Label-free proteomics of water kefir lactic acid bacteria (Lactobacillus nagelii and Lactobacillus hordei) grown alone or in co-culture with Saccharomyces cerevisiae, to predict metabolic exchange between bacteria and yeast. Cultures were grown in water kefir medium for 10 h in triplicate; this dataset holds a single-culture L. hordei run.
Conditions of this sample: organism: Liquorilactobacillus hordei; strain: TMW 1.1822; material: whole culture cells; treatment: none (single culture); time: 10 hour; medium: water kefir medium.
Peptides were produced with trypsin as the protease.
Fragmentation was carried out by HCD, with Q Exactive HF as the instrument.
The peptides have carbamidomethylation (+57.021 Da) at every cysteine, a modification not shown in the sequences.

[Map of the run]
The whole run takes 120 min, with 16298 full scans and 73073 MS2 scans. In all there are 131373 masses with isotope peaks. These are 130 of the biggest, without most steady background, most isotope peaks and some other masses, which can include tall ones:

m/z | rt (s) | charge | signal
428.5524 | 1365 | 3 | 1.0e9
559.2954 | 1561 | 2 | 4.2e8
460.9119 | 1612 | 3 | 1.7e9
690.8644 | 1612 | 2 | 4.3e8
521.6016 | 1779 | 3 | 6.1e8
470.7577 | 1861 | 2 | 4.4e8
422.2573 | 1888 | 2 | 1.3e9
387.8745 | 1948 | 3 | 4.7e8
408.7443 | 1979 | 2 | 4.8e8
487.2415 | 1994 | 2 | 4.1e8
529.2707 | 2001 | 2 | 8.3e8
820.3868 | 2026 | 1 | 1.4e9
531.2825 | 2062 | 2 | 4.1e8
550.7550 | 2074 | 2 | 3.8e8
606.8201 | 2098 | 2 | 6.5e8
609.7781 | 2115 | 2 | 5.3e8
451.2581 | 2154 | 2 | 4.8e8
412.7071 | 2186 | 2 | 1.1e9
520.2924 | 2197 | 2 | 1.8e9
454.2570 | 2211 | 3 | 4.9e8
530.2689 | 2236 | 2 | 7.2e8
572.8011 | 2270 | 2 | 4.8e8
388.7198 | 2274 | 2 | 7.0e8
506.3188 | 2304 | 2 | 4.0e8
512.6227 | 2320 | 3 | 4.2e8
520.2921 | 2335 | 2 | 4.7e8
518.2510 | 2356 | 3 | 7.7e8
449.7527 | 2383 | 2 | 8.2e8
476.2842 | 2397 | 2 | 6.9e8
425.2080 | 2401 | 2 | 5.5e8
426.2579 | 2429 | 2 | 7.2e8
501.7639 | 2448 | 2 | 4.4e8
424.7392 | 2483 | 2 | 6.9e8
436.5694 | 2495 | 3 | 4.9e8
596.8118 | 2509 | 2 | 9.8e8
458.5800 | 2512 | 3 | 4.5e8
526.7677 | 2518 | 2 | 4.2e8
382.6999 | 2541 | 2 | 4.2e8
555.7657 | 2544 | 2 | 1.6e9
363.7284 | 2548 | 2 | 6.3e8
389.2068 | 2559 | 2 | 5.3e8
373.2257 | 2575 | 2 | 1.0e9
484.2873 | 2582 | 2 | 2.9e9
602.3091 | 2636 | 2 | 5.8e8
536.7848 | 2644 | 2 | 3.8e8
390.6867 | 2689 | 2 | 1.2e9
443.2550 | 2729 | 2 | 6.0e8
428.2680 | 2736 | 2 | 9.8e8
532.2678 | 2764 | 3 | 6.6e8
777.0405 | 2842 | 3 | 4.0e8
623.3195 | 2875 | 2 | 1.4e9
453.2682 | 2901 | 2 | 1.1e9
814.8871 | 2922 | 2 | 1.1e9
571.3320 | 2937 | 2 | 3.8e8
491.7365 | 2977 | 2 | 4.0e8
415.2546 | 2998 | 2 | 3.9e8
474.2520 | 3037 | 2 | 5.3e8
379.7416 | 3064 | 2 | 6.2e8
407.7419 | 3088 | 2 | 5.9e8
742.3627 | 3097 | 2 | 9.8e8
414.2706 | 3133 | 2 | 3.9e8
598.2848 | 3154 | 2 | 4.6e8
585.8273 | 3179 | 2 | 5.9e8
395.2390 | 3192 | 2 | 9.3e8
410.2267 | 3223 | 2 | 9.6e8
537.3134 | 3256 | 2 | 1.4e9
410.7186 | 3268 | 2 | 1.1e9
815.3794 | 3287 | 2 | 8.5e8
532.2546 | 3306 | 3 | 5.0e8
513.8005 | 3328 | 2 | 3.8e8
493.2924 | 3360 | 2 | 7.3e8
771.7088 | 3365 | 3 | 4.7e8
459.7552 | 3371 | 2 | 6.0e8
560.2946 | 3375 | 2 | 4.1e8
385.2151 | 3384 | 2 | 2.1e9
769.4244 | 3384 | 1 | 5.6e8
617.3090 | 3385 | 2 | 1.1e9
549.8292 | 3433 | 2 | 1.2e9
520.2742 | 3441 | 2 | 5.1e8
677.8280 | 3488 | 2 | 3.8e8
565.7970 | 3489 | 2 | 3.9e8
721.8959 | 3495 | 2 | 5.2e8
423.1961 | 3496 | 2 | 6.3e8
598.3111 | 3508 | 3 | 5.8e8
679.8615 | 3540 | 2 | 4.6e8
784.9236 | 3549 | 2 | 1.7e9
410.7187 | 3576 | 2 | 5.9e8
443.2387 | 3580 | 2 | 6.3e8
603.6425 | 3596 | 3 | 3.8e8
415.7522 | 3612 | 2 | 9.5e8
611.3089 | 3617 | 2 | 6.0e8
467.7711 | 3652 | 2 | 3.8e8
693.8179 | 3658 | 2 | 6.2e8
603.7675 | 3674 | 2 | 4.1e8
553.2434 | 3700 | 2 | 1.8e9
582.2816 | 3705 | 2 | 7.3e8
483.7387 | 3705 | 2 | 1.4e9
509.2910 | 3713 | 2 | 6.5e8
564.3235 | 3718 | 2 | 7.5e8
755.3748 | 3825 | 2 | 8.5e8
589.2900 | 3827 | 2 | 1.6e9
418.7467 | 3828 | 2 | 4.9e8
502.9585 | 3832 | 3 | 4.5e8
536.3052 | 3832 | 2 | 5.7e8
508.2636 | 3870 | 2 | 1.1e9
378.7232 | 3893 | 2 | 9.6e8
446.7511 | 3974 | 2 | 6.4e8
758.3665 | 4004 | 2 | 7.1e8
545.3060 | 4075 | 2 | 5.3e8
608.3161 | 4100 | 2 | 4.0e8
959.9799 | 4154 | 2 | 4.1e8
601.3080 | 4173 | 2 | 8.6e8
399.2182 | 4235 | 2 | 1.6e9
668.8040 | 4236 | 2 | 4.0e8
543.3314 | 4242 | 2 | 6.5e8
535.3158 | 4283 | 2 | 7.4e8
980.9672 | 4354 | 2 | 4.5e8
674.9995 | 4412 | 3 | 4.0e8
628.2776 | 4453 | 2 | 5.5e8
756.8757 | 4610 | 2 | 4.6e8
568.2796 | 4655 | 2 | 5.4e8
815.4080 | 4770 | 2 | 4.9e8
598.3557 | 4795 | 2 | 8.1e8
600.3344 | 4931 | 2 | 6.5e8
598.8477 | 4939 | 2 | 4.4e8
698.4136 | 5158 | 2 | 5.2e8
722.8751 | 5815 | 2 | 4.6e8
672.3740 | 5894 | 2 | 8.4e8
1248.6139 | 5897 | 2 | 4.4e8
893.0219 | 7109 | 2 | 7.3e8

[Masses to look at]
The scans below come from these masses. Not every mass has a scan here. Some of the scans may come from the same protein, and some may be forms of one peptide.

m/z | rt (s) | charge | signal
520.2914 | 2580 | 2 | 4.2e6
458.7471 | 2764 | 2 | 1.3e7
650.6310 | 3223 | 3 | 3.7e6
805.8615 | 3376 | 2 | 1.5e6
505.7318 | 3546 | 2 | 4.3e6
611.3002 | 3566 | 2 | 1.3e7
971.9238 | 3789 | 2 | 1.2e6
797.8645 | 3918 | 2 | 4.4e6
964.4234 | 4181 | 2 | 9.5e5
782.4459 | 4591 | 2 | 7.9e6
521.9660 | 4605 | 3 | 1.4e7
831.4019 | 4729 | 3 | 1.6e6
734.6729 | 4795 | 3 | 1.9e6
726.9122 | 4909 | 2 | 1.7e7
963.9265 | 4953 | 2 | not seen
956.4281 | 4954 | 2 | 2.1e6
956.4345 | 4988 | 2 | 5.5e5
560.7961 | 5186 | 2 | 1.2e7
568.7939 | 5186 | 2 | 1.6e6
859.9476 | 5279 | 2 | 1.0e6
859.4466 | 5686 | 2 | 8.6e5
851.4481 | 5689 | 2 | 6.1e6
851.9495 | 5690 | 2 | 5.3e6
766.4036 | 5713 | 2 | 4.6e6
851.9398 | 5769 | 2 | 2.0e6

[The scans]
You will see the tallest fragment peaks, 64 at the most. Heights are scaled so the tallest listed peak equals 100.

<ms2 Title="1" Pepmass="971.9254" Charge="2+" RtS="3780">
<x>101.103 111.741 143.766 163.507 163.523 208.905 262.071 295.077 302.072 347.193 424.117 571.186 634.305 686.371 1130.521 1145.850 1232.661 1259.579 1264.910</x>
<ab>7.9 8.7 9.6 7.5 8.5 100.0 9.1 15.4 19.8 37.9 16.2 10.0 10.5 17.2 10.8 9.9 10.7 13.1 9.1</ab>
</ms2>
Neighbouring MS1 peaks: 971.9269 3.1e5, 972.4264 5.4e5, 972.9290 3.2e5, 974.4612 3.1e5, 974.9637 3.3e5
Proposed peptide: M[Oxidation]M[Oxidation]EFLENSQDPEIAEK
Reliability: 0.90
Alternative assignments: none in contention
Protein: Peptide deformylase (def, A0A3Q8CYS6, Liquorilactobacillus hordei)
Matched peaks:
295.077 b2
347.193 y3
424.117 b3
571.186 b4
686.371 y6
1130.521 y10
1259.579 y11

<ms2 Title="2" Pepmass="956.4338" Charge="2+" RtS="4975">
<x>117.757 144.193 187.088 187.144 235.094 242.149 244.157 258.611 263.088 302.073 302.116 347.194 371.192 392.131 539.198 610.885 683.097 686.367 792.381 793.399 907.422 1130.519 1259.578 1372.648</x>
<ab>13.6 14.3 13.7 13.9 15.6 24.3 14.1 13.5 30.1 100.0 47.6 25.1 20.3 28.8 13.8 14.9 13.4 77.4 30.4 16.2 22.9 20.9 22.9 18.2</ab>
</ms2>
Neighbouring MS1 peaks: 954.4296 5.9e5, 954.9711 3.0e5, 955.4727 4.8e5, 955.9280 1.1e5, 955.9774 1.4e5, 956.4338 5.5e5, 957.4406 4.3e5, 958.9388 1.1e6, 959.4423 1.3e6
Proposed peptide: MMEFLENSQDPEIAEK as its M+1 isotope
Reliability: 0.90
Alternative assignments: none in contention
Protein: Peptide deformylase (def, A0A3Q8CYS6, Liquorilactobacillus hordei)
Matched peaks:
235.094 a2
263.088 b2
347.194 y3
392.131 b3
539.198 b4
686.367 y6
1130.519 y10
1259.578 y11
1372.648 y12

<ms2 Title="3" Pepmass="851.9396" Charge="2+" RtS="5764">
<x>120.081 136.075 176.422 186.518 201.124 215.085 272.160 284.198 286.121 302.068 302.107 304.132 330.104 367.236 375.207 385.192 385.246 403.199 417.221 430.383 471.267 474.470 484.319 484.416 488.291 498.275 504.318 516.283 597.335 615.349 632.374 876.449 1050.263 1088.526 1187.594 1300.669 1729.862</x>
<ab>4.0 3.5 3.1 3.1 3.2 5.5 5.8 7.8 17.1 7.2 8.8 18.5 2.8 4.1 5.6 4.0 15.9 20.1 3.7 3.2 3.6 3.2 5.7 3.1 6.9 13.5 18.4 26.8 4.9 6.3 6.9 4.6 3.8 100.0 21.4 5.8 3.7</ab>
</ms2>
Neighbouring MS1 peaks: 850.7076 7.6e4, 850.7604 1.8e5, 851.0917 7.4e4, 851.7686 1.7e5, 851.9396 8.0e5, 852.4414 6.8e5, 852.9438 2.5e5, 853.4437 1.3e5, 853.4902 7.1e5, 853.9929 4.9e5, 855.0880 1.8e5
Proposed peptide: MTAVLVPDEN[Deamidated]GAPLFK
Reliability: 0.90
Alternative assignments: none in contention
Protein: Peptide deformylase (def, A0A3Q8CYS6, Liquorilactobacillus hordei)
Matched peaks:
120.081 Imm-F
215.085 b2-H2O
272.160 int TAV
284.198 int AVL
286.121 b3-H2O
304.132 b3
375.207 a4
385.192 b4-H2O
385.246 int TAVL
403.199 b4
488.291 a5
498.275 b5-H2O
504.318 y4
516.283 b5
597.335 b6-H2O
615.349 b6
632.374 y6
876.449 y8
1088.526 y10
1187.594 y11
1300.669 y12

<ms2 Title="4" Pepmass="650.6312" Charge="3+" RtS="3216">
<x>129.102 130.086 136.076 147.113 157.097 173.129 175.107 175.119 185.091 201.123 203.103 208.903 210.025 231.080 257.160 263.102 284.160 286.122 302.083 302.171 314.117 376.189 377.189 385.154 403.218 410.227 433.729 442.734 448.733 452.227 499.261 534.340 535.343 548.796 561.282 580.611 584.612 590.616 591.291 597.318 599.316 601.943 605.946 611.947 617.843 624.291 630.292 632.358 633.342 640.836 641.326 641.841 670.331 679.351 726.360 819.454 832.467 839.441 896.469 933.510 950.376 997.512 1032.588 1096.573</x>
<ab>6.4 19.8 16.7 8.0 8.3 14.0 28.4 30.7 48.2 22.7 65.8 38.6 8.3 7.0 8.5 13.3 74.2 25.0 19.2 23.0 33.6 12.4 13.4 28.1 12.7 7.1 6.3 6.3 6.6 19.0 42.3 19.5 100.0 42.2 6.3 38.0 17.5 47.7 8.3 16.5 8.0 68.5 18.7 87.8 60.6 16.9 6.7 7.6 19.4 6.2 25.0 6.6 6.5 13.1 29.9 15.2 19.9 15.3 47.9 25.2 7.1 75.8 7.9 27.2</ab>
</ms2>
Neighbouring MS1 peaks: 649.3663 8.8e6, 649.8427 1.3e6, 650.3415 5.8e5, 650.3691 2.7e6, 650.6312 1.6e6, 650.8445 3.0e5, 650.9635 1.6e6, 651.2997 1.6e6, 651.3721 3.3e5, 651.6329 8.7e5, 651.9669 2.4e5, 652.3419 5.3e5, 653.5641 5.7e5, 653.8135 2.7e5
Proposed peptide: no reliable match

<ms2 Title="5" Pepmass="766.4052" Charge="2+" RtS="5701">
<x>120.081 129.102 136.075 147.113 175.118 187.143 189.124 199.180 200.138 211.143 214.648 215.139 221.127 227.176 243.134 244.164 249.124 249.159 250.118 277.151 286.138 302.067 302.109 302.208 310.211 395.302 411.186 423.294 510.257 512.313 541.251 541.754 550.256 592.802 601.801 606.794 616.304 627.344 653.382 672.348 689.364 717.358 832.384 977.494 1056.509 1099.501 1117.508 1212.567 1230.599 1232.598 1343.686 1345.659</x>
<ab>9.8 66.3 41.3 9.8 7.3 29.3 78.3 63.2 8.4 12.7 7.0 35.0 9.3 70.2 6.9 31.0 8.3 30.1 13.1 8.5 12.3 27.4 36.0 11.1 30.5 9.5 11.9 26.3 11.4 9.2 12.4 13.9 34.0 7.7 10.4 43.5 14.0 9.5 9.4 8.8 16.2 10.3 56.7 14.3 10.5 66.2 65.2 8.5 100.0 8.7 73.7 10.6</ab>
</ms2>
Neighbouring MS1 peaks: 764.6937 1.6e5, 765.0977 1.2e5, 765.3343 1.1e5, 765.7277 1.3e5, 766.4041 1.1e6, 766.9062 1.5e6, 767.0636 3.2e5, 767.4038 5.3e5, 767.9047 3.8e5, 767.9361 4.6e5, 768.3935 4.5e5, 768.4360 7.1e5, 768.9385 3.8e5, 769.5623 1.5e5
Proposed peptide: KNPFETDPSTILIG
Reliability: 0.90
Alternative assignments: none in contention
Protein: Peptide deformylase (def, A0A3Q8CYS6, Liquorilactobacillus hordei)
Matched peaks:
120.081 Imm-F
187.143 int TI-CO
189.124 y2
199.180 int IL-CO
215.139 int TI
227.176 int IL
286.138 int PST
302.208 y3
550.256 b10-H2O²⁺
606.794 b11-H2O²⁺
616.304 b5
672.348 b12²⁺
689.364 a6
717.358 b6
832.384 b7
1099.501 b10-H2O
1117.508 b10
1230.599 b11
1343.686 b12

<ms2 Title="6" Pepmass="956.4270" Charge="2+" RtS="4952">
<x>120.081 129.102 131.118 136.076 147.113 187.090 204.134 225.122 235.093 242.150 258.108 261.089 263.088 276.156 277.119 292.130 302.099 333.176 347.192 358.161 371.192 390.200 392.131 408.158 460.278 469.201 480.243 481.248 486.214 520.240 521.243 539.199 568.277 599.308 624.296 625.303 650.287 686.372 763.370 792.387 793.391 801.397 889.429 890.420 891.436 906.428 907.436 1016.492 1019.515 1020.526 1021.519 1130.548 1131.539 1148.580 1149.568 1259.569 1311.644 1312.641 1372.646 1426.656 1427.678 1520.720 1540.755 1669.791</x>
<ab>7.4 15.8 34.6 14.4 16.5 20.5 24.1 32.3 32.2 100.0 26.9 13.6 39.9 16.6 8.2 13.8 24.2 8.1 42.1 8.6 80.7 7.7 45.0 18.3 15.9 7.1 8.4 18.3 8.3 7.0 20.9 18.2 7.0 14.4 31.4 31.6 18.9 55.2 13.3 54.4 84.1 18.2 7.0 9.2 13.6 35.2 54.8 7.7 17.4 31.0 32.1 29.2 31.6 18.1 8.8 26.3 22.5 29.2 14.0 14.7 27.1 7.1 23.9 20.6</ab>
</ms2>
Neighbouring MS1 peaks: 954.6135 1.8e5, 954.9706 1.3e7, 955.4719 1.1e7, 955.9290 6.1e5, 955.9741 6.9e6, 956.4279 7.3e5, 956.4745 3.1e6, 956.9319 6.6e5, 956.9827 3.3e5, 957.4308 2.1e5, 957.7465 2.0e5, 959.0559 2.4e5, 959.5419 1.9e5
Proposed peptide: MMEFLENSQDPEIAEK as its M+1 isotope
Reliability: 0.99
Alternative assignments: none in contention
Protein: Peptide deformylase (def, A0A3Q8CYS6, Liquorilactobacillus hordei)
Matched peaks:
120.081 Imm-F
129.102 y1-H2O
147.113 y1
235.093 a2
263.088 b2
276.156 y2
347.192 y3
390.200 int EFL
392.131 b3
408.158 int MEF
460.278 y4
521.243 int MEFL
539.199 b4
686.372 y6
801.397 y7
1016.492 y9
1259.569 y11
1372.646 y12

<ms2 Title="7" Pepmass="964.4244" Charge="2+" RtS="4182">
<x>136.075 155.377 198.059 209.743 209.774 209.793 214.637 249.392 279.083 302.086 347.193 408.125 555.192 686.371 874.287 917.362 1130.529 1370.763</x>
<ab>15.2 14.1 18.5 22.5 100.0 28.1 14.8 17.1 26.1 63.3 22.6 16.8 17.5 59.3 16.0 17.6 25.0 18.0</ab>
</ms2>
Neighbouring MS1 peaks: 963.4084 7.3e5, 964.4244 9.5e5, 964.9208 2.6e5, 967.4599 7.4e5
Proposed peptide: M[Oxidation]MEFLENSQDPEIAEK as its M+1 isotope
Reliability: 0.50
Alternative assignments: MM[Oxidation]EFLENSQDPEIAEK as its M+1 isotope 0.40
Protein: Peptide deformylase (def, A0A3Q8CYS6, Liquorilactobacillus hordei)
Matched peaks under the best match:
279.083 b2
347.193 y3
408.125 b3
555.192 b4
686.371 y6
1130.529 y10

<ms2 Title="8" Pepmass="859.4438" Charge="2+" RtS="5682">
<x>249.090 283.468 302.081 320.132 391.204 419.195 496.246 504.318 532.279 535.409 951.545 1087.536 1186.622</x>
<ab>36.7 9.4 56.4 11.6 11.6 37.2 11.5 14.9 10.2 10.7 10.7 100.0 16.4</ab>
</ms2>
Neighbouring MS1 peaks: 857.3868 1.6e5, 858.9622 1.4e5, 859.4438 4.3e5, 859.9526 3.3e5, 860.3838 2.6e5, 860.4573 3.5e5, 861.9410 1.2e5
Proposed peptide: M[Oxidation]TAVLVPDENGAPLFK
Reliability: 0.90
Alternative assignments: none in contention
Protein: Peptide deformylase (def, A0A3Q8CYS6, Liquorilactobacillus hordei)
Matched peaks:
249.090 b2
391.204 a4
419.195 b4
504.318 y4
532.279 b5
1087.536 y10

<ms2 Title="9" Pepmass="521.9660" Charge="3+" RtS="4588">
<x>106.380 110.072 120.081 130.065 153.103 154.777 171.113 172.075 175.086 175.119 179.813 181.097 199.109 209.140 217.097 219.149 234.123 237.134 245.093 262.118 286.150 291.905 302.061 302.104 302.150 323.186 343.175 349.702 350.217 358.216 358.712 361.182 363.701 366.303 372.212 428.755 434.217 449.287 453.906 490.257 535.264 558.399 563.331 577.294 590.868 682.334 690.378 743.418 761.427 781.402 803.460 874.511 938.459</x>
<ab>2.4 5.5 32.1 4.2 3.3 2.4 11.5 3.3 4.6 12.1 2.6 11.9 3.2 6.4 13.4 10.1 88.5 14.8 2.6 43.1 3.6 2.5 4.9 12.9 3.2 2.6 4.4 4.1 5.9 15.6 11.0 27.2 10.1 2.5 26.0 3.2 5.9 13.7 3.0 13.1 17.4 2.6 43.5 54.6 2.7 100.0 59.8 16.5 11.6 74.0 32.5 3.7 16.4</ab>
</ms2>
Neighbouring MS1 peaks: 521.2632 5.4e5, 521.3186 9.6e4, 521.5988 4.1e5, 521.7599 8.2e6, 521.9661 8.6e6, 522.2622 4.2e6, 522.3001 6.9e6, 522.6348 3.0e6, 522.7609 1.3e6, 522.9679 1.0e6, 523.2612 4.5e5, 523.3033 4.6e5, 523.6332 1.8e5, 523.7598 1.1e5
Proposed peptide: HVLVNPTILSESVR
Reliability: 0.99
Alternative assignments: none in contention
Protein: Peptide deformylase (def, A0A3Q8CYS6, Liquorilactobacillus hordei)
Matched peaks:
110.072 Imm-H
175.119 y1
209.140 a2
237.134 b2
350.217 b3
372.212 b7-H2O²⁺
428.755 b8-H2O²⁺
449.287 b4
490.257 y4
563.331 b5
577.294 y5
690.378 y6
743.418 b7-H2O
761.427 b7
803.460 y7
874.511 b8
Likely interfering peptide: NFVFTMQR, charge 2, m/z 521.76; its peaks: b2 262.118, y3 434.217, y4 535.264, y5 682.334, y6 781.402

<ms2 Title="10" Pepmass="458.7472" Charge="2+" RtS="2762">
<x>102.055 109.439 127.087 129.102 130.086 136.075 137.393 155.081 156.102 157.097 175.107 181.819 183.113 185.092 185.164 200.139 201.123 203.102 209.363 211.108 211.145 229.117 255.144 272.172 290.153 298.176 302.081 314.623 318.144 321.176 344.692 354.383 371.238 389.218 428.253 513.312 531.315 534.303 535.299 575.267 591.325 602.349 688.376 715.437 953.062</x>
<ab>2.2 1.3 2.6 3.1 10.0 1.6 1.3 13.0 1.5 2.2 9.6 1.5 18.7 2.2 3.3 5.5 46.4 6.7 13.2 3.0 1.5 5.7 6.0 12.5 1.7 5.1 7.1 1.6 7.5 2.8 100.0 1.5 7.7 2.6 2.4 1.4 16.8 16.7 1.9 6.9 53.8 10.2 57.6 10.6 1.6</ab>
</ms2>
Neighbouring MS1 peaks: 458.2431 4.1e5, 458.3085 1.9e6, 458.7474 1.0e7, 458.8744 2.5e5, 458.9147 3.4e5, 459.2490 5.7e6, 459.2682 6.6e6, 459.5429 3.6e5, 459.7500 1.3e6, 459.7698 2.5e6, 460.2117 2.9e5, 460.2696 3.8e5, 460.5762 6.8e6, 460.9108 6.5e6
Proposed peptide: EVPGYVPR
Reliability: 0.99
Alternative assignments: none in contention
Protein: Peptide deformylase (def, A0A3Q8CYS6, Liquorilactobacillus hordei)
Matched peaks:
102.055 a1
127.087 int PG-CO
136.075 Imm-Y
155.081 int PG
201.123 a2
211.108 b2-H2O
229.117 b2
255.144 y2-NH3
272.172 y2
298.176 a3
318.144 int PGY
344.692 y6²⁺
371.238 y3
534.303 y4
591.325 y5
688.376 y6
Likely interfering peptide: TTLAPLSSK, charge 2, m/z 459.27; its peaks: b2 203.102, y3 321.176, y5 531.315, y6 602.349, y7 715.437

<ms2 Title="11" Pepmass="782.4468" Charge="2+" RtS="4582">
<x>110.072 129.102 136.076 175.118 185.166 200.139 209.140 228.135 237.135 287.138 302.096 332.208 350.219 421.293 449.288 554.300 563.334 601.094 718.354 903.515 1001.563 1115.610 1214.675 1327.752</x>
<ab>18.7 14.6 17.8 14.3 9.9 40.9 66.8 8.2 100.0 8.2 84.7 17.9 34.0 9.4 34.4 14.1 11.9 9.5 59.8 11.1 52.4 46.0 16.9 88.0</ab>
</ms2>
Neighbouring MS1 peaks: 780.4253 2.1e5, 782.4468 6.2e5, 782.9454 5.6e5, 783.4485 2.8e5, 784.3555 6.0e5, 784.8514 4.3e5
Same neutral mass as scan 9, at another charge and at about the same time. Shared peaks include scan 9's b2, b3, b4, b5 and y1.
Proposed peptide: HVLVNPTILSESVR
Reliability: 0.90
Alternative assignments: none in contention
Protein: Peptide deformylase (def, A0A3Q8CYS6, Liquorilactobacillus hordei)
Matched peaks:
110.072 Imm-H
175.118 y1
209.140 a2
237.135 b2
332.208 b3-H2O
350.219 b3
421.293 a4
449.288 b4
563.334 b5
1001.563 y9
1115.610 y10
1214.675 y11
1327.752 y12

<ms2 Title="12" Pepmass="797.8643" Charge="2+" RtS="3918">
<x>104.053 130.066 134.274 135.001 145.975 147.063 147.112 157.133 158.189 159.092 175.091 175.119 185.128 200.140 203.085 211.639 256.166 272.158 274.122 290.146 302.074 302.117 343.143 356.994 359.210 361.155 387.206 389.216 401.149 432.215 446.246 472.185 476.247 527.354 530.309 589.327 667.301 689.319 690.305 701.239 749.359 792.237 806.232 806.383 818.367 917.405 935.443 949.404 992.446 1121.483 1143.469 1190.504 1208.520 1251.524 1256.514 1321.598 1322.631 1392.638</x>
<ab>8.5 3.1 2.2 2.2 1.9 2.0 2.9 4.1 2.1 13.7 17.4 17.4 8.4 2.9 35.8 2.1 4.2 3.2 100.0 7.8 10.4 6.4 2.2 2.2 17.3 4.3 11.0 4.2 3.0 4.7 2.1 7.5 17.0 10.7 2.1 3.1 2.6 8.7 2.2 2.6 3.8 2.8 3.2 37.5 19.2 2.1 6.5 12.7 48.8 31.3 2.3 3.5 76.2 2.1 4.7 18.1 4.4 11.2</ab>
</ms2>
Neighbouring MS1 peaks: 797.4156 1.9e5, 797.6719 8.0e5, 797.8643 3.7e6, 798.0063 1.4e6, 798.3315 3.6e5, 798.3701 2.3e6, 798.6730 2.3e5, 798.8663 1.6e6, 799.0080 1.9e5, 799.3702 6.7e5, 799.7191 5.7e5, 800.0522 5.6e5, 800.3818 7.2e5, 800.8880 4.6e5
Proposed peptide: MAALSEGEGCLSVDR
Reliability: 0.99
Alternative assignments: none in contention
Protein: Peptide deformylase (def, A0A3Q8CYS6, Liquorilactobacillus hordei)
Matched peaks:
104.053 Imm-M
157.133 int AL-CO
175.091 a2
175.119 y1
185.128 int AL
203.085 b2
256.166 int AAL
272.158 int ALS
274.122 b3
290.146 y2
343.143 int CLS-H2O
359.210 a4
361.155 int CLS
387.206 b4
389.216 y3
476.247 y4
589.327 y5
749.359 y6
806.383 y7
917.405 y8-H2O
992.446 y9
1121.483 y10
1190.504 y11-H2O
1208.520 y11
1321.598 y12
1392.638 y13
Likely interfering peptide: IGETHEGASQMDWMEQEQER, charge 3, m/z 797.67; its peaks: b6 667.301, y5 689.319, y6 818.367, y7 949.404, b12 1256.514

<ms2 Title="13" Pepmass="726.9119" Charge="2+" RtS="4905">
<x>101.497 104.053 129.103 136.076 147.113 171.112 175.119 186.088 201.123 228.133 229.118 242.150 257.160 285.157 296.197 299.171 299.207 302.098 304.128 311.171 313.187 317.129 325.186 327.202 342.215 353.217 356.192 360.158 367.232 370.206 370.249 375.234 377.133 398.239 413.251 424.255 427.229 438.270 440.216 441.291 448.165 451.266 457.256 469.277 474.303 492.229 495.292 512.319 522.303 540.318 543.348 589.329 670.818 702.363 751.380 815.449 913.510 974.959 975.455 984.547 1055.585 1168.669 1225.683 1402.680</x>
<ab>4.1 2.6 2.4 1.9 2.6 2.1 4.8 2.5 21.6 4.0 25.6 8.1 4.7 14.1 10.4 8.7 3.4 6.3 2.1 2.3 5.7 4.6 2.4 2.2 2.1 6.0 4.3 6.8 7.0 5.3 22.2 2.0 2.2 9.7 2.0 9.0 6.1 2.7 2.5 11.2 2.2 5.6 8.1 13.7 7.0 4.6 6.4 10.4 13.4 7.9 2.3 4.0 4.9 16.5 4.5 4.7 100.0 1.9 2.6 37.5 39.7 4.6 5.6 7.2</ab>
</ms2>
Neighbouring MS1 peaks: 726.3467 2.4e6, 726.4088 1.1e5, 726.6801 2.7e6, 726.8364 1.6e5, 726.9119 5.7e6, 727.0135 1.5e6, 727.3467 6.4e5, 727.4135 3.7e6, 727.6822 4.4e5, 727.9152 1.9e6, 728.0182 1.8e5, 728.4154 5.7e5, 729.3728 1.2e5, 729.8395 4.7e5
Proposed peptide: AGVGLAAPQVDVSLR
Reliability: 0.99
Alternative assignments: none in contention
Protein: Peptide deformylase (def, A0A3Q8CYS6, Liquorilactobacillus hordei)
Matched peaks:
171.112 int GL
175.119 y1
201.123 int SL
228.133 b3
242.150 int GLA
257.160 a4
285.157 b4
313.187 int GLAA
325.186 int PQV
327.202 int GVGL
353.217 int LAAP
375.234 y3
398.239 b5
440.216 int PQVD
451.266 b6-H2O
457.256 y8²⁺
469.277 b6
474.303 y4
512.319 a7
522.303 b7-H2O
540.318 b7
589.329 y5
913.510 y8
984.547 y9
1055.585 y10
1168.669 y11
1225.683 y12
Likely interfering peptide: VEMMNAVGYTEHLPISEEK, charge 3, m/z 726.35; its peaks: y1 147.113, b2 229.118, b3 360.158, y4 492.229, y6 702.363, y7 815.449, y12 1402.680

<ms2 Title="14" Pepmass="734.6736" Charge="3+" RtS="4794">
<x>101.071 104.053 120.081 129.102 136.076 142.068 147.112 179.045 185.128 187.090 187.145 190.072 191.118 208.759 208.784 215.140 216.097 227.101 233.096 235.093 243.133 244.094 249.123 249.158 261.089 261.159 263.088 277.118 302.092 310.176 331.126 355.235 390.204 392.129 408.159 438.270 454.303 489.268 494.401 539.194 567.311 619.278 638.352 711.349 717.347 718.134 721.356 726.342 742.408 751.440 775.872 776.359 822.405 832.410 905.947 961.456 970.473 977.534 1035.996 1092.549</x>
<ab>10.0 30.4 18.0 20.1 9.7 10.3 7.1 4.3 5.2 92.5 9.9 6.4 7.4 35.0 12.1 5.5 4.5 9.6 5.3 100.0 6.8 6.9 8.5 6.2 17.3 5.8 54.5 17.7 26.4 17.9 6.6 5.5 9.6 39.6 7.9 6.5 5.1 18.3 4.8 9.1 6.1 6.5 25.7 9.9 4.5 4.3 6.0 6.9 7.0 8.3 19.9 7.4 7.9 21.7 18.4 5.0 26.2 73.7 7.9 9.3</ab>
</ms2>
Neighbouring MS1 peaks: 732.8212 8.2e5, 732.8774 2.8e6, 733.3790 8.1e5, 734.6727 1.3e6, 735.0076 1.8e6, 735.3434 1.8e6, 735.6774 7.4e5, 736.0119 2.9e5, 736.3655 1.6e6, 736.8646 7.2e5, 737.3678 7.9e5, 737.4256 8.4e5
Proposed peptide: MMEFLENSQDPEIAEKYK
Reliability: 0.99
Alternative assignments: none in contention
Protein: Peptide deformylase (def, A0A3Q8CYS6, Liquorilactobacillus hordei)
Matched peaks:
101.071 Imm-Q
104.053 Imm-M
120.081 Imm-F
129.102 y1-H2O
136.076 Imm-Y
147.112 y1
185.128 int IA
215.140 int LE-CO
216.097 int SQ
227.101 int PE
233.096 int ME-CO
235.093 a2
243.133 int LE
244.094 int EN
249.123 int EF-CO
261.089 int ME
261.159 int FL
263.088 b2
277.118 int EF
310.176 y2
331.126 int ENS
390.204 int EFL
392.129 b3
408.159 int MEF
438.270 y3
489.268 y8²⁺
539.194 b4
567.311 y4
638.352 y5
711.349 y12²⁺
751.440 y6
775.872 y13²⁺
832.410 y14²⁺
905.947 y15²⁺
961.456 y16-H2O²⁺
970.473 y16²⁺
977.534 y8
1035.996 y17²⁺
1092.549 y9

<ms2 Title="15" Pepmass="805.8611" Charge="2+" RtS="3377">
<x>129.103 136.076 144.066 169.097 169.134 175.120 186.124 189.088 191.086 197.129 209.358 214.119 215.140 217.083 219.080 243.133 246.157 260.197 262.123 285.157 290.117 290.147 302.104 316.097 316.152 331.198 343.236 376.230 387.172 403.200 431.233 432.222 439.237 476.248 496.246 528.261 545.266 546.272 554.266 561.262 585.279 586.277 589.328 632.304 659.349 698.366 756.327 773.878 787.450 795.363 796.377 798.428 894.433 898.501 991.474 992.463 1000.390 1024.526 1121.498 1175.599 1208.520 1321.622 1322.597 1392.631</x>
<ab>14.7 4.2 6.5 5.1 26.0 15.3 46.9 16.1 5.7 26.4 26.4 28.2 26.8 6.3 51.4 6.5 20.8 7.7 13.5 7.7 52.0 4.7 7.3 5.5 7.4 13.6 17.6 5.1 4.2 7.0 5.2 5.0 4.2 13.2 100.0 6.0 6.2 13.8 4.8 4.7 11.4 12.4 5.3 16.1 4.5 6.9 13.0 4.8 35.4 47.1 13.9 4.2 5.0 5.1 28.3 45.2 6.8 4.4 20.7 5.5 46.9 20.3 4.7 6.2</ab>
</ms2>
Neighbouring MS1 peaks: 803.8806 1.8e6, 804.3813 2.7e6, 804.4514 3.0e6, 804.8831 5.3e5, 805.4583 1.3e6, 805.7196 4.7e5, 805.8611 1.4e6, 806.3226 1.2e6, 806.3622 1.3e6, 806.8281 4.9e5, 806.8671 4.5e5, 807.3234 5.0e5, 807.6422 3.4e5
Compared with scan 12, this peptide measures about 15.99 Da heavier. The peaks in common include that scan's y2, y4, y5, y9, y10, y11, y12 and y13. Moved by the same mass: that scan's b2 to 219.080, b3 to 290.117, b4 to 403.200.
Proposed peptide: M[Oxidation]AALSEGEGCLSVDR
Reliability: 0.99
Alternative assignments: none in contention
Protein: Peptide deformylase (def, A0A3Q8CYS6, Liquorilactobacillus hordei)
Matched peaks:
175.120 y1
191.086 a2
219.080 b2
262.123 a3
290.117 b3
290.147 y2
403.200 b4
476.248 y4
589.328 y5
992.463 y9
1121.498 y10
1208.520 y11
1321.622 y12
1392.631 y13

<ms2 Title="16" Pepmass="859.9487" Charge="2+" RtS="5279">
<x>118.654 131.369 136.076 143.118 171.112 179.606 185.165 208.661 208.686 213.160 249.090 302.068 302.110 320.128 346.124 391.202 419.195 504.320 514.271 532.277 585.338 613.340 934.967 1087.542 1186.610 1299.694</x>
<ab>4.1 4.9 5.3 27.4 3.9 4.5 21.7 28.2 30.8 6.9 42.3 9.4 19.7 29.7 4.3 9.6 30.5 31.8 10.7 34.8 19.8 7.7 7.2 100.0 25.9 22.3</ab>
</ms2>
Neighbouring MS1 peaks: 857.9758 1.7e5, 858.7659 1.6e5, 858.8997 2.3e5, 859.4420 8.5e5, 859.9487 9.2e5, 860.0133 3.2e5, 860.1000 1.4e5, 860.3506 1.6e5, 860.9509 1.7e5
Proposed peptide: M[Oxidation]TAVLVPDENGAPLFK as its M+1 isotope
Reliability: 0.90
Alternative assignments: none in contention
Protein: Peptide deformylase (def, A0A3Q8CYS6, Liquorilactobacillus hordei)
Matched peaks:
143.118 int AV-CO
171.112 int AV
185.165 int VL-CO
213.160 int VL
249.090 b2
320.128 b3
391.202 a4
419.195 b4
504.320 y4
514.271 b5-H2O
532.277 b5
613.340 b6-H2O
1087.542 y10
1186.610 y11
1299.694 y12

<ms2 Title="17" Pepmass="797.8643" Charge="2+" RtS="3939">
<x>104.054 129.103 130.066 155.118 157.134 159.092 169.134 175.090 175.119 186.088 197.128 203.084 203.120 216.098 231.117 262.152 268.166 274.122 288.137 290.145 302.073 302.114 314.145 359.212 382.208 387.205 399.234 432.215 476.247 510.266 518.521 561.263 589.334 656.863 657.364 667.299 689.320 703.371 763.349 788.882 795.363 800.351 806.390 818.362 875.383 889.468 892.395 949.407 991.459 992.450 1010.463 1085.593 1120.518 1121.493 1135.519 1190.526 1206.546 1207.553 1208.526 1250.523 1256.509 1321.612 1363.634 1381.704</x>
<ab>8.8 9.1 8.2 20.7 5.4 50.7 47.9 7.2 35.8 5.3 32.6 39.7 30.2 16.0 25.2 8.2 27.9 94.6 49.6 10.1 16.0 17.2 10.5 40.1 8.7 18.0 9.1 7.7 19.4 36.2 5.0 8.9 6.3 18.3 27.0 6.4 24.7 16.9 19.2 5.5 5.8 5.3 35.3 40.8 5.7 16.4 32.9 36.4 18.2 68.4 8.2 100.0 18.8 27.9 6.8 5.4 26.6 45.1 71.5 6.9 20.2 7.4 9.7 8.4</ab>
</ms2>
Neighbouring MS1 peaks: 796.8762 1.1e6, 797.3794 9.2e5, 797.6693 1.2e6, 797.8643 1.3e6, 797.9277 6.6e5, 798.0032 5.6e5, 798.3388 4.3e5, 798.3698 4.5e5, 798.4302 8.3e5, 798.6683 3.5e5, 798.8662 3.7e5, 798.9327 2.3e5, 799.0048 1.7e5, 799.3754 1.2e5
The same precursor as scan 12 and at about the same time. The peaks in common include that scan's y2, y4, y5, y7, y9, y10, y11 and y12.
Proposed peptide: MAALSEGEGCLSVDR
Reliability: 0.99
Alternative assignments: none in contention
Protein: Peptide deformylase (def, A0A3Q8CYS6, Liquorilactobacillus hordei)
Matched peaks:
104.054 Imm-M
175.090 a2
175.119 y1
203.084 b2
274.122 b3
290.145 y2
359.212 a4
387.205 b4
476.247 y4
589.334 y5
806.390 y7
992.450 y9
1121.493 y10
1190.526 y11-H2O
1208.526 y11
1321.612 y12

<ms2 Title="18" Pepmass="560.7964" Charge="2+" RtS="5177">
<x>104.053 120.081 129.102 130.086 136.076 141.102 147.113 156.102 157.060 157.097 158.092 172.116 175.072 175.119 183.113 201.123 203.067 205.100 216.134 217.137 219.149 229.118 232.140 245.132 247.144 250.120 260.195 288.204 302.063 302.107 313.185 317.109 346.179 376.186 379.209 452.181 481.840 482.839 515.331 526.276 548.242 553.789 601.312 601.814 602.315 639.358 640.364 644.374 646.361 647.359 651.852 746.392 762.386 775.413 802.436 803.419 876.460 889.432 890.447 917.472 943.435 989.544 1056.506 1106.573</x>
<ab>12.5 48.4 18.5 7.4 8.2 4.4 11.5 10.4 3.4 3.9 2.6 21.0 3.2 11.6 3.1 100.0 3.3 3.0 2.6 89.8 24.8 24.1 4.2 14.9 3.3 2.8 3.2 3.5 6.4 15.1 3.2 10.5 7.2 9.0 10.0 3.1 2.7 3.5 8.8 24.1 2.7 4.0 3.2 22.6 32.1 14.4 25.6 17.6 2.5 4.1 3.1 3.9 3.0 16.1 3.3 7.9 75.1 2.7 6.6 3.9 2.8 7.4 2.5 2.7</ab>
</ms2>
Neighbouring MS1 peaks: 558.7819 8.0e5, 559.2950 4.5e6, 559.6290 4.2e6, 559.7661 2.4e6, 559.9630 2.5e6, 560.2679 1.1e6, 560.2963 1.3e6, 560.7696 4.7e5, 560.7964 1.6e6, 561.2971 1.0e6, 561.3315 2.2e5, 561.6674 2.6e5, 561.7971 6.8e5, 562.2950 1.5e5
Proposed peptide: MITMENIIR
Reliability: 0.99
Alternative assignments: none in contention
Protein: Peptide deformylase (def, A0A3Q8CYS6, Liquorilactobacillus hordei)
Matched peaks:
104.053 Imm-M
158.092 y1-NH3
175.119 y1
217.137 a2
245.132 b2
288.204 y2
346.179 b3
379.209 y6-H2O²⁺
515.331 y4
644.374 y5
775.413 y6
876.460 y7
989.544 y8

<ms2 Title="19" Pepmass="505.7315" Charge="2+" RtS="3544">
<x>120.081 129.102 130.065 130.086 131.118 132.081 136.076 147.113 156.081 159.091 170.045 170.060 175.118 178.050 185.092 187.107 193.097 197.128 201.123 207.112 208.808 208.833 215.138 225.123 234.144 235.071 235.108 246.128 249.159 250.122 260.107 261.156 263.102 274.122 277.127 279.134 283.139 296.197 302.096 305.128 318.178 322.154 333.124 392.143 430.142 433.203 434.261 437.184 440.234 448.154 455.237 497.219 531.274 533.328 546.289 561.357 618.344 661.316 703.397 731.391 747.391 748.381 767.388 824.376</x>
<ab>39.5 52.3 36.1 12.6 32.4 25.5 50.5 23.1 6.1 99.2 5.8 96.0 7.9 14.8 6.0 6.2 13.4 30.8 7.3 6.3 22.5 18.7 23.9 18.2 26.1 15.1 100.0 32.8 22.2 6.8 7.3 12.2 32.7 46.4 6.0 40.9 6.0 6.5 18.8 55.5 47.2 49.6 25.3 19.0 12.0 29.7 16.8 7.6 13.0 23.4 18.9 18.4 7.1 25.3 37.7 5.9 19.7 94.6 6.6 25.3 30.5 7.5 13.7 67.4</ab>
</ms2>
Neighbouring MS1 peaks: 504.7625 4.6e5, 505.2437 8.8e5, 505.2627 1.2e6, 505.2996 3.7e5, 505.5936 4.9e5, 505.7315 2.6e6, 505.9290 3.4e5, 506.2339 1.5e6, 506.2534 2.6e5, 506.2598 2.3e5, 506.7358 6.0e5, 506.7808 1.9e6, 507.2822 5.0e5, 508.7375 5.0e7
Proposed peptide: WYDLDGNK
Reliability: 0.99
Alternative assignments: none in contention
Protein: Peptide deformylase (def, A0A3Q8CYS6, Liquorilactobacillus hordei)
Matched peaks:
129.102 y1-H2O
130.086 y1-NH3
136.076 Imm-Y
147.113 y1
159.091 Imm-W
261.156 y2
318.178 y3
322.154 a2
433.203 y4
437.184 a3
497.219 parent-NH3²⁺
546.289 y5
661.316 y6
824.376 y7

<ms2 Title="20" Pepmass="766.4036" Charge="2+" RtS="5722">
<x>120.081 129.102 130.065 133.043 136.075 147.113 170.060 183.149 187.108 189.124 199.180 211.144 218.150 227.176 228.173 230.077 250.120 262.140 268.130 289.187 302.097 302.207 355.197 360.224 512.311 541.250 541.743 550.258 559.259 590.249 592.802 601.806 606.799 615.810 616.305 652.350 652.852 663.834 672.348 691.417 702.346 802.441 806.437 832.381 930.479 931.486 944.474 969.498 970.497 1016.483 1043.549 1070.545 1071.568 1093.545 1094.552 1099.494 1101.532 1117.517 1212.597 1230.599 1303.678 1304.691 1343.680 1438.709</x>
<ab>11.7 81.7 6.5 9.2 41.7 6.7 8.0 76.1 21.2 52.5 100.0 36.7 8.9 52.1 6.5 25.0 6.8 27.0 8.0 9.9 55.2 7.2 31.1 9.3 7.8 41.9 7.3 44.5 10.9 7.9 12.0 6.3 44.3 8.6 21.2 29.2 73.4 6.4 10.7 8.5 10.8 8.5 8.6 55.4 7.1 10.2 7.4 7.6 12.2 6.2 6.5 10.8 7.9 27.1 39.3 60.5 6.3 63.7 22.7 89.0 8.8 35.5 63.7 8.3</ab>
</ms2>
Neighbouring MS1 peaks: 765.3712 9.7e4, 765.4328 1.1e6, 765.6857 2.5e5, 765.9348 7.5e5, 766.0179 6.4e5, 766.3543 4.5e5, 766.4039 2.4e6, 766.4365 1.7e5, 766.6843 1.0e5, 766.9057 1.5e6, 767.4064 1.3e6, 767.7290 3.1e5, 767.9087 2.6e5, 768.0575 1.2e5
Same precursor as scan 5 and at about the same time. Shared peaks include scan 5's b5, b7, b10, b11, b12, b12²⁺, y2 and y3.
Proposed peptide: KNPFETDPSTILIG
Reliability: 0.90
Alternative assignments: none in contention
Protein: Peptide deformylase (def, A0A3Q8CYS6, Liquorilactobacillus hordei)
Matched peaks:
120.081 Imm-F
189.124 y2
302.207 y3
512.311 int PSTIL
550.258 b10-H2O²⁺
559.259 b10²⁺
590.249 int PFETD
606.799 b11-H2O²⁺
615.810 b11²⁺
616.305 b5
663.834 b12-NH3²⁺
672.348 b12²⁺
832.381 b7
1016.483 b9
1099.494 b10-H2O
1117.517 b10
1212.597 b11-H2O
1230.599 b11
1343.680 b12

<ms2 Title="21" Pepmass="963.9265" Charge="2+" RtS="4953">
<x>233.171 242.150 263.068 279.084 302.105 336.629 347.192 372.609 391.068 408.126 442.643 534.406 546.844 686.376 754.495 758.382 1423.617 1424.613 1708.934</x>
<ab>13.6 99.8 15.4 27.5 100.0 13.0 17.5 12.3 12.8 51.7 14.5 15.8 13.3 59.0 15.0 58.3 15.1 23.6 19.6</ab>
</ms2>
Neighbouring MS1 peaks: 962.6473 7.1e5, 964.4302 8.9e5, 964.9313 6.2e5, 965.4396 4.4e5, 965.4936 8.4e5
Proposed peptide: M[Oxidation]MEFLENSQDPEIAEK
Reliability: 0.50
Alternative assignments: MM[Oxidation]EFLENSQDPEIAEK 0.40
Protein: Peptide deformylase (def, A0A3Q8CYS6, Liquorilactobacillus hordei)
Matched peaks under the best match:
279.084 b2
347.192 y3
408.126 b3
686.376 y6

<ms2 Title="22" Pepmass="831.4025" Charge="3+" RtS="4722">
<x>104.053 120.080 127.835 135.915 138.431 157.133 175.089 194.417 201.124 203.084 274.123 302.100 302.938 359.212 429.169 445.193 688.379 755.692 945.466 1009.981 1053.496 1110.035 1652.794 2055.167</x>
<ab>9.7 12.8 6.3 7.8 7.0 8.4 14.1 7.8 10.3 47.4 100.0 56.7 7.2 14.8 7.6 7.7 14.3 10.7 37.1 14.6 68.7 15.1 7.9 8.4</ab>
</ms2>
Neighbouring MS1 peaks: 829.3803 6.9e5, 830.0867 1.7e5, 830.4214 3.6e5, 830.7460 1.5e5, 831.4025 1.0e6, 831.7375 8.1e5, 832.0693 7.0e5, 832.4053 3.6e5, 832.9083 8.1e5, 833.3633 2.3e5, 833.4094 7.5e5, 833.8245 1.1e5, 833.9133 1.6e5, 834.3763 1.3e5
Proposed peptide: MAALSEGEGCLSVDREVPGYVPR
Reliability: 0.90
Alternative assignments: none in contention
Protein: Peptide deformylase (def, A0A3Q8CYS6, Liquorilactobacillus hordei)
Matched peaks:
104.053 Imm-M
175.089 a2
201.124 int LS
203.084 b2
274.123 b3
688.379 y6
945.466 y17²⁺
1009.981 y18²⁺
1053.496 y19²⁺
1110.035 y20²⁺

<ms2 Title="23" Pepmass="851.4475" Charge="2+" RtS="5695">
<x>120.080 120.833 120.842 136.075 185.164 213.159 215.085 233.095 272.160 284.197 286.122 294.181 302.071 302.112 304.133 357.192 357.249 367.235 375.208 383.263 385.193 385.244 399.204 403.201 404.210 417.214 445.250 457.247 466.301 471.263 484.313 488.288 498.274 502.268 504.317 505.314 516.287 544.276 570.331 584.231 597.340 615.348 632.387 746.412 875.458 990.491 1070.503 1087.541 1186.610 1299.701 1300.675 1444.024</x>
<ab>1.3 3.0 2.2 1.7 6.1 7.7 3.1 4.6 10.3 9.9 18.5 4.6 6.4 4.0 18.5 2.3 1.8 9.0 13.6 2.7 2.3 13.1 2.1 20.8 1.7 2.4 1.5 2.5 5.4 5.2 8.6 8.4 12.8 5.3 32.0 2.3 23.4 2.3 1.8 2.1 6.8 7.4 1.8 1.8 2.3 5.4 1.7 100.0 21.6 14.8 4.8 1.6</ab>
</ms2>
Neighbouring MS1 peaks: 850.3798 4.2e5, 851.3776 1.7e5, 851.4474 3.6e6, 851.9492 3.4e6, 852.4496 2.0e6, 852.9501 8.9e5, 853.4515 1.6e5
Compared with scan 3, the neutral mass is about 0.98 Da lighter. The peaks in common include scan 3's b3, b4, b5, b6, y4 and y6. Shifted by that mass: that scan's y8 to 875.458, y10 to 1087.541, y11 to 1186.610, y12 to 1299.701.
Proposed peptide: MTAVLVPDENGAPLFK
Reliability: 0.99
Alternative assignments: none in contention
Protein: Peptide deformylase (def, A0A3Q8CYS6, Liquorilactobacillus hordei)
Matched peaks:
120.080 Imm-F
185.164 int VL-CO
213.159 int VL
215.085 b2-H2O
233.095 b2
272.160 int TAV
284.197 int AVL
286.122 b3-H2O
294.181 y2
304.133 b3
375.208 a4
383.263 int AVLV
385.193 b4-H2O
385.244 int TAVL
403.201 b4
488.288 a5
498.274 b5-H2O
504.317 y4
516.287 b5
544.276 y10²⁺
584.231 int PDENGA
597.340 b6-H2O
615.348 b6
632.387 y6
746.412 y7
875.458 y8
990.491 y9
1070.503 b10
1087.541 y10
1186.610 y11
1299.701 y12

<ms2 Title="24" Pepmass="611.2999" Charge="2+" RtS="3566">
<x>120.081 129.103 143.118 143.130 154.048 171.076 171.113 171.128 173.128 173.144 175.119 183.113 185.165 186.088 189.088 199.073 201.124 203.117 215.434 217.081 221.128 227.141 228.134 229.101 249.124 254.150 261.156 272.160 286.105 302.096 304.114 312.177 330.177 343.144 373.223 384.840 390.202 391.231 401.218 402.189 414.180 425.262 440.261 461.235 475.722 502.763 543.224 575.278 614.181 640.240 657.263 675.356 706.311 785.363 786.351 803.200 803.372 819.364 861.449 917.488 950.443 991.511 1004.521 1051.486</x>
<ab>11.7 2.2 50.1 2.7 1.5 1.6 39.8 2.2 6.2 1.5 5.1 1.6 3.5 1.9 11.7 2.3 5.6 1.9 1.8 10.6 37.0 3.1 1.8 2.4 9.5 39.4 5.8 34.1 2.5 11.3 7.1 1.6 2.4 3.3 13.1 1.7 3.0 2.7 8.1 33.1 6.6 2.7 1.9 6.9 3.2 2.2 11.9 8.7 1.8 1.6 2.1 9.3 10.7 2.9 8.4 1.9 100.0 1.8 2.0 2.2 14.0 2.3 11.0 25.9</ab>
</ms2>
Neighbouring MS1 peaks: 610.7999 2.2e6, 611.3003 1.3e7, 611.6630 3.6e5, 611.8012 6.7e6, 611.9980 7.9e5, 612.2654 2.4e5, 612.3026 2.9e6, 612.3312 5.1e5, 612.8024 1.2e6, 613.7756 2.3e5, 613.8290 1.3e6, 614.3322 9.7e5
Proposed peptide: AVTFPMNAENK
Reliability: 0.99
Alternative assignments: none in contention
Protein: Peptide deformylase (def, A0A3Q8CYS6, Liquorilactobacillus hordei)
Matched peaks:
120.081 Imm-F
129.103 y1-H2O
143.118 a2
171.113 b2
173.128 int VT-CO
183.113 int VT-H2O
186.088 int NA
201.124 int VT
221.128 int TF-CO
229.101 int PM
249.124 int TF
254.150 b3-H2O
261.156 y2
272.160 b3
343.144 int PMN
390.202 y3
401.218 b4-H2O
402.189 y7²⁺
414.180 int PMNA
461.235 y4
475.722 y8²⁺
543.224 int PMNAE
575.278 y5
657.263 int PMNAEN
785.363 y7-H2O
786.351 y7-NH3
803.372 y7
950.443 y8
1051.486 y9
Likely interfering peptide: SESLESYIHR, charge 2, m/z 610.80; its peaks: y1 175.119, b2 217.081, b3 304.114, y2 312.177, y3 425.262, y5 675.356, y7 917.488, y8 1004.521

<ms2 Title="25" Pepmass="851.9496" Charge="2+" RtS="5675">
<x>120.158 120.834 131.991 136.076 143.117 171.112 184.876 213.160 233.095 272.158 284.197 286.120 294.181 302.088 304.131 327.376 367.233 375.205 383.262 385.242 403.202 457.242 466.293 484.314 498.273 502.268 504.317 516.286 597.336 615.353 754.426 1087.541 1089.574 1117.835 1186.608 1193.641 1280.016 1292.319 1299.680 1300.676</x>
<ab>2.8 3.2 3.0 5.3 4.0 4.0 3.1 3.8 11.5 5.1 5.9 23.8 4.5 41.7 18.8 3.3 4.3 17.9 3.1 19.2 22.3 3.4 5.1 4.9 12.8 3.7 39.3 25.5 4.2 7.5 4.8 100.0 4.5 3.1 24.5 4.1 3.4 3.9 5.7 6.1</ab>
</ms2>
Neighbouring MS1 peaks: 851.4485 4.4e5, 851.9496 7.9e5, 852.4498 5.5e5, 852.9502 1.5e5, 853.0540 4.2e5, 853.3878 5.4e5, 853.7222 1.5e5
Proposed peptide: MTAVLVPDENGAPLFK as its M+1 isotope
Reliability: 0.90
Alternative assignments: none in contention
Protein: Peptide deformylase (def, A0A3Q8CYS6, Liquorilactobacillus hordei)
Matched peaks:
143.117 int AV-CO
171.112 int AV
213.160 int VL
233.095 b2
272.158 int TAV
284.197 int AVL
286.120 b3-H2O
294.181 y2
304.131 b3
375.205 a4
383.262 int AVLV
385.242 int TAVL
403.202 b4
498.273 b5-H2O
504.317 y4
516.286 b5
615.353 b6
1087.541 y10
1186.608 y11

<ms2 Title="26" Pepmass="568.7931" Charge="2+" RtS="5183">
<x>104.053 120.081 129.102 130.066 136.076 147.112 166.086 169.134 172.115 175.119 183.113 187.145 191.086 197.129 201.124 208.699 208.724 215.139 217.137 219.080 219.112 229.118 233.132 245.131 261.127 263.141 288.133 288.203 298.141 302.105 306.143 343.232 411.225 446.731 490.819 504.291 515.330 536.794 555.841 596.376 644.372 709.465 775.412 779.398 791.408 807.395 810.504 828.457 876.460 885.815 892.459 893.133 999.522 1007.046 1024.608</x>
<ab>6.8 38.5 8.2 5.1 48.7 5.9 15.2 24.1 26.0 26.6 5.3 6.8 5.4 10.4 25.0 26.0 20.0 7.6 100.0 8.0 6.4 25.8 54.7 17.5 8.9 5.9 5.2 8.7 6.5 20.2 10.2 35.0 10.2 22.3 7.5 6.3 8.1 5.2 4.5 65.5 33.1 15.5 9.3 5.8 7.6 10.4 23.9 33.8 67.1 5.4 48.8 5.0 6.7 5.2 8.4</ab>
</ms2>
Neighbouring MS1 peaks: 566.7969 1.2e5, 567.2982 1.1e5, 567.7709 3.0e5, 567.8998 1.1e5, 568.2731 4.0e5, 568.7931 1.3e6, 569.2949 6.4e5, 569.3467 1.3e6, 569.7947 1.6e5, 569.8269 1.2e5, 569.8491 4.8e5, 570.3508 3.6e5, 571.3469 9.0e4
Against scan 18, this peptide measures about 15.99 Da heavier. Shared peaks include that scan's b2, y1, y2, y4 and y5. Moved by the same mass: that scan's y6 to 791.408, y7 to 892.459.
Proposed peptide: MITM[Oxidation]ENIIR
Reliability: 0.95
Alternative assignments: none in contention
Protein: Peptide deformylase (def, A0A3Q8CYS6, Liquorilactobacillus hordei)
Matched peaks:
104.053 Imm-M
175.119 y1
217.137 a2
245.131 b2
288.203 y2
446.731 y7²⁺
515.330 y4
536.794 parent-CH4SO²⁺
644.372 y5
791.408 y6
828.457 y7-CH4SO
892.459 y7
Likely interfering peptide: IDVTLPGVPVK, charge 2, m/z 569.35; its peaks: y1 147.112, b2 229.118, y3 343.232, y6 596.376, y7 709.465, y8 810.504, y10 1024.608

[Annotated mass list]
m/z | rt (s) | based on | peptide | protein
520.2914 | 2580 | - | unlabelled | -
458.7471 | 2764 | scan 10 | EVPGYVPR | def
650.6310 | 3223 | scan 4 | unlabelled | -
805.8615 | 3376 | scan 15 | M[Oxidation]AALSEGEGCLSVDR | def
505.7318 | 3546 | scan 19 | WYDLDGNK | def
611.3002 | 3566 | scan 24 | AVTFPMNAENK | def
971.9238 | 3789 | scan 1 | M[Oxidation]M[Oxidation]EFLENSQDPEIAEK | def
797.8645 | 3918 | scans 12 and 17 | MAALSEGEGCLSVDR | def
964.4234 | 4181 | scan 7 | M[Oxidation]MEFLENSQDPEIAEK as its M+1 isotope (site uncertain) | def
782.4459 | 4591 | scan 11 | HVLVNPTILSESVR | def
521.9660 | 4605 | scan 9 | HVLVNPTILSESVR | def
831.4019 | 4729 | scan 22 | MAALSEGEGCLSVDREVPGYVPR | def
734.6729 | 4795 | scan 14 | MMEFLENSQDPEIAEKYK | def
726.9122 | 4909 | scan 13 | AGVGLAAPQVDVSLR | def
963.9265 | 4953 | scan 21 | M[Oxidation]MEFLENSQDPEIAEK (site uncertain) | def
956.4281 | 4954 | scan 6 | MMEFLENSQDPEIAEK as its M+1 isotope | def
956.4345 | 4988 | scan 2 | MMEFLENSQDPEIAEK as its M+1 isotope | def
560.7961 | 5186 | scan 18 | MITMENIIR | def
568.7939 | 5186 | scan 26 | MITM[Oxidation]ENIIR | def
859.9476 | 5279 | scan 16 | M[Oxidation]TAVLVPDENGAPLFK as its M+1 isotope | def
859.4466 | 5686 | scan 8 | M[Oxidation]TAVLVPDENGAPLFK | def
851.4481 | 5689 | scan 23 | MTAVLVPDENGAPLFK | def
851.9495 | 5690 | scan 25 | MTAVLVPDENGAPLFK as its M+1 isotope | def
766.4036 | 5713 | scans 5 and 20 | KNPFETDPSTILIG | def
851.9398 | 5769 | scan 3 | MTAVLVPDEN[Deamidated]GAPLFK | def

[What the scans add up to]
- Scans 1, 2, 3, 5, 6, 7, 8, 9, 10, 11, 12, 13, 14, 15, 16, 17, 18, 19, 20, 21, 22, 23, 24, 25 and 26: 12 peptides of Peptide deformylase (def, A0A3Q8CYS6, Liquorilactobacillus hordei). These scans cover residues 1-9, 21-31, 37-54, 57-124, 132-139 and 171-184 of its 184 residues.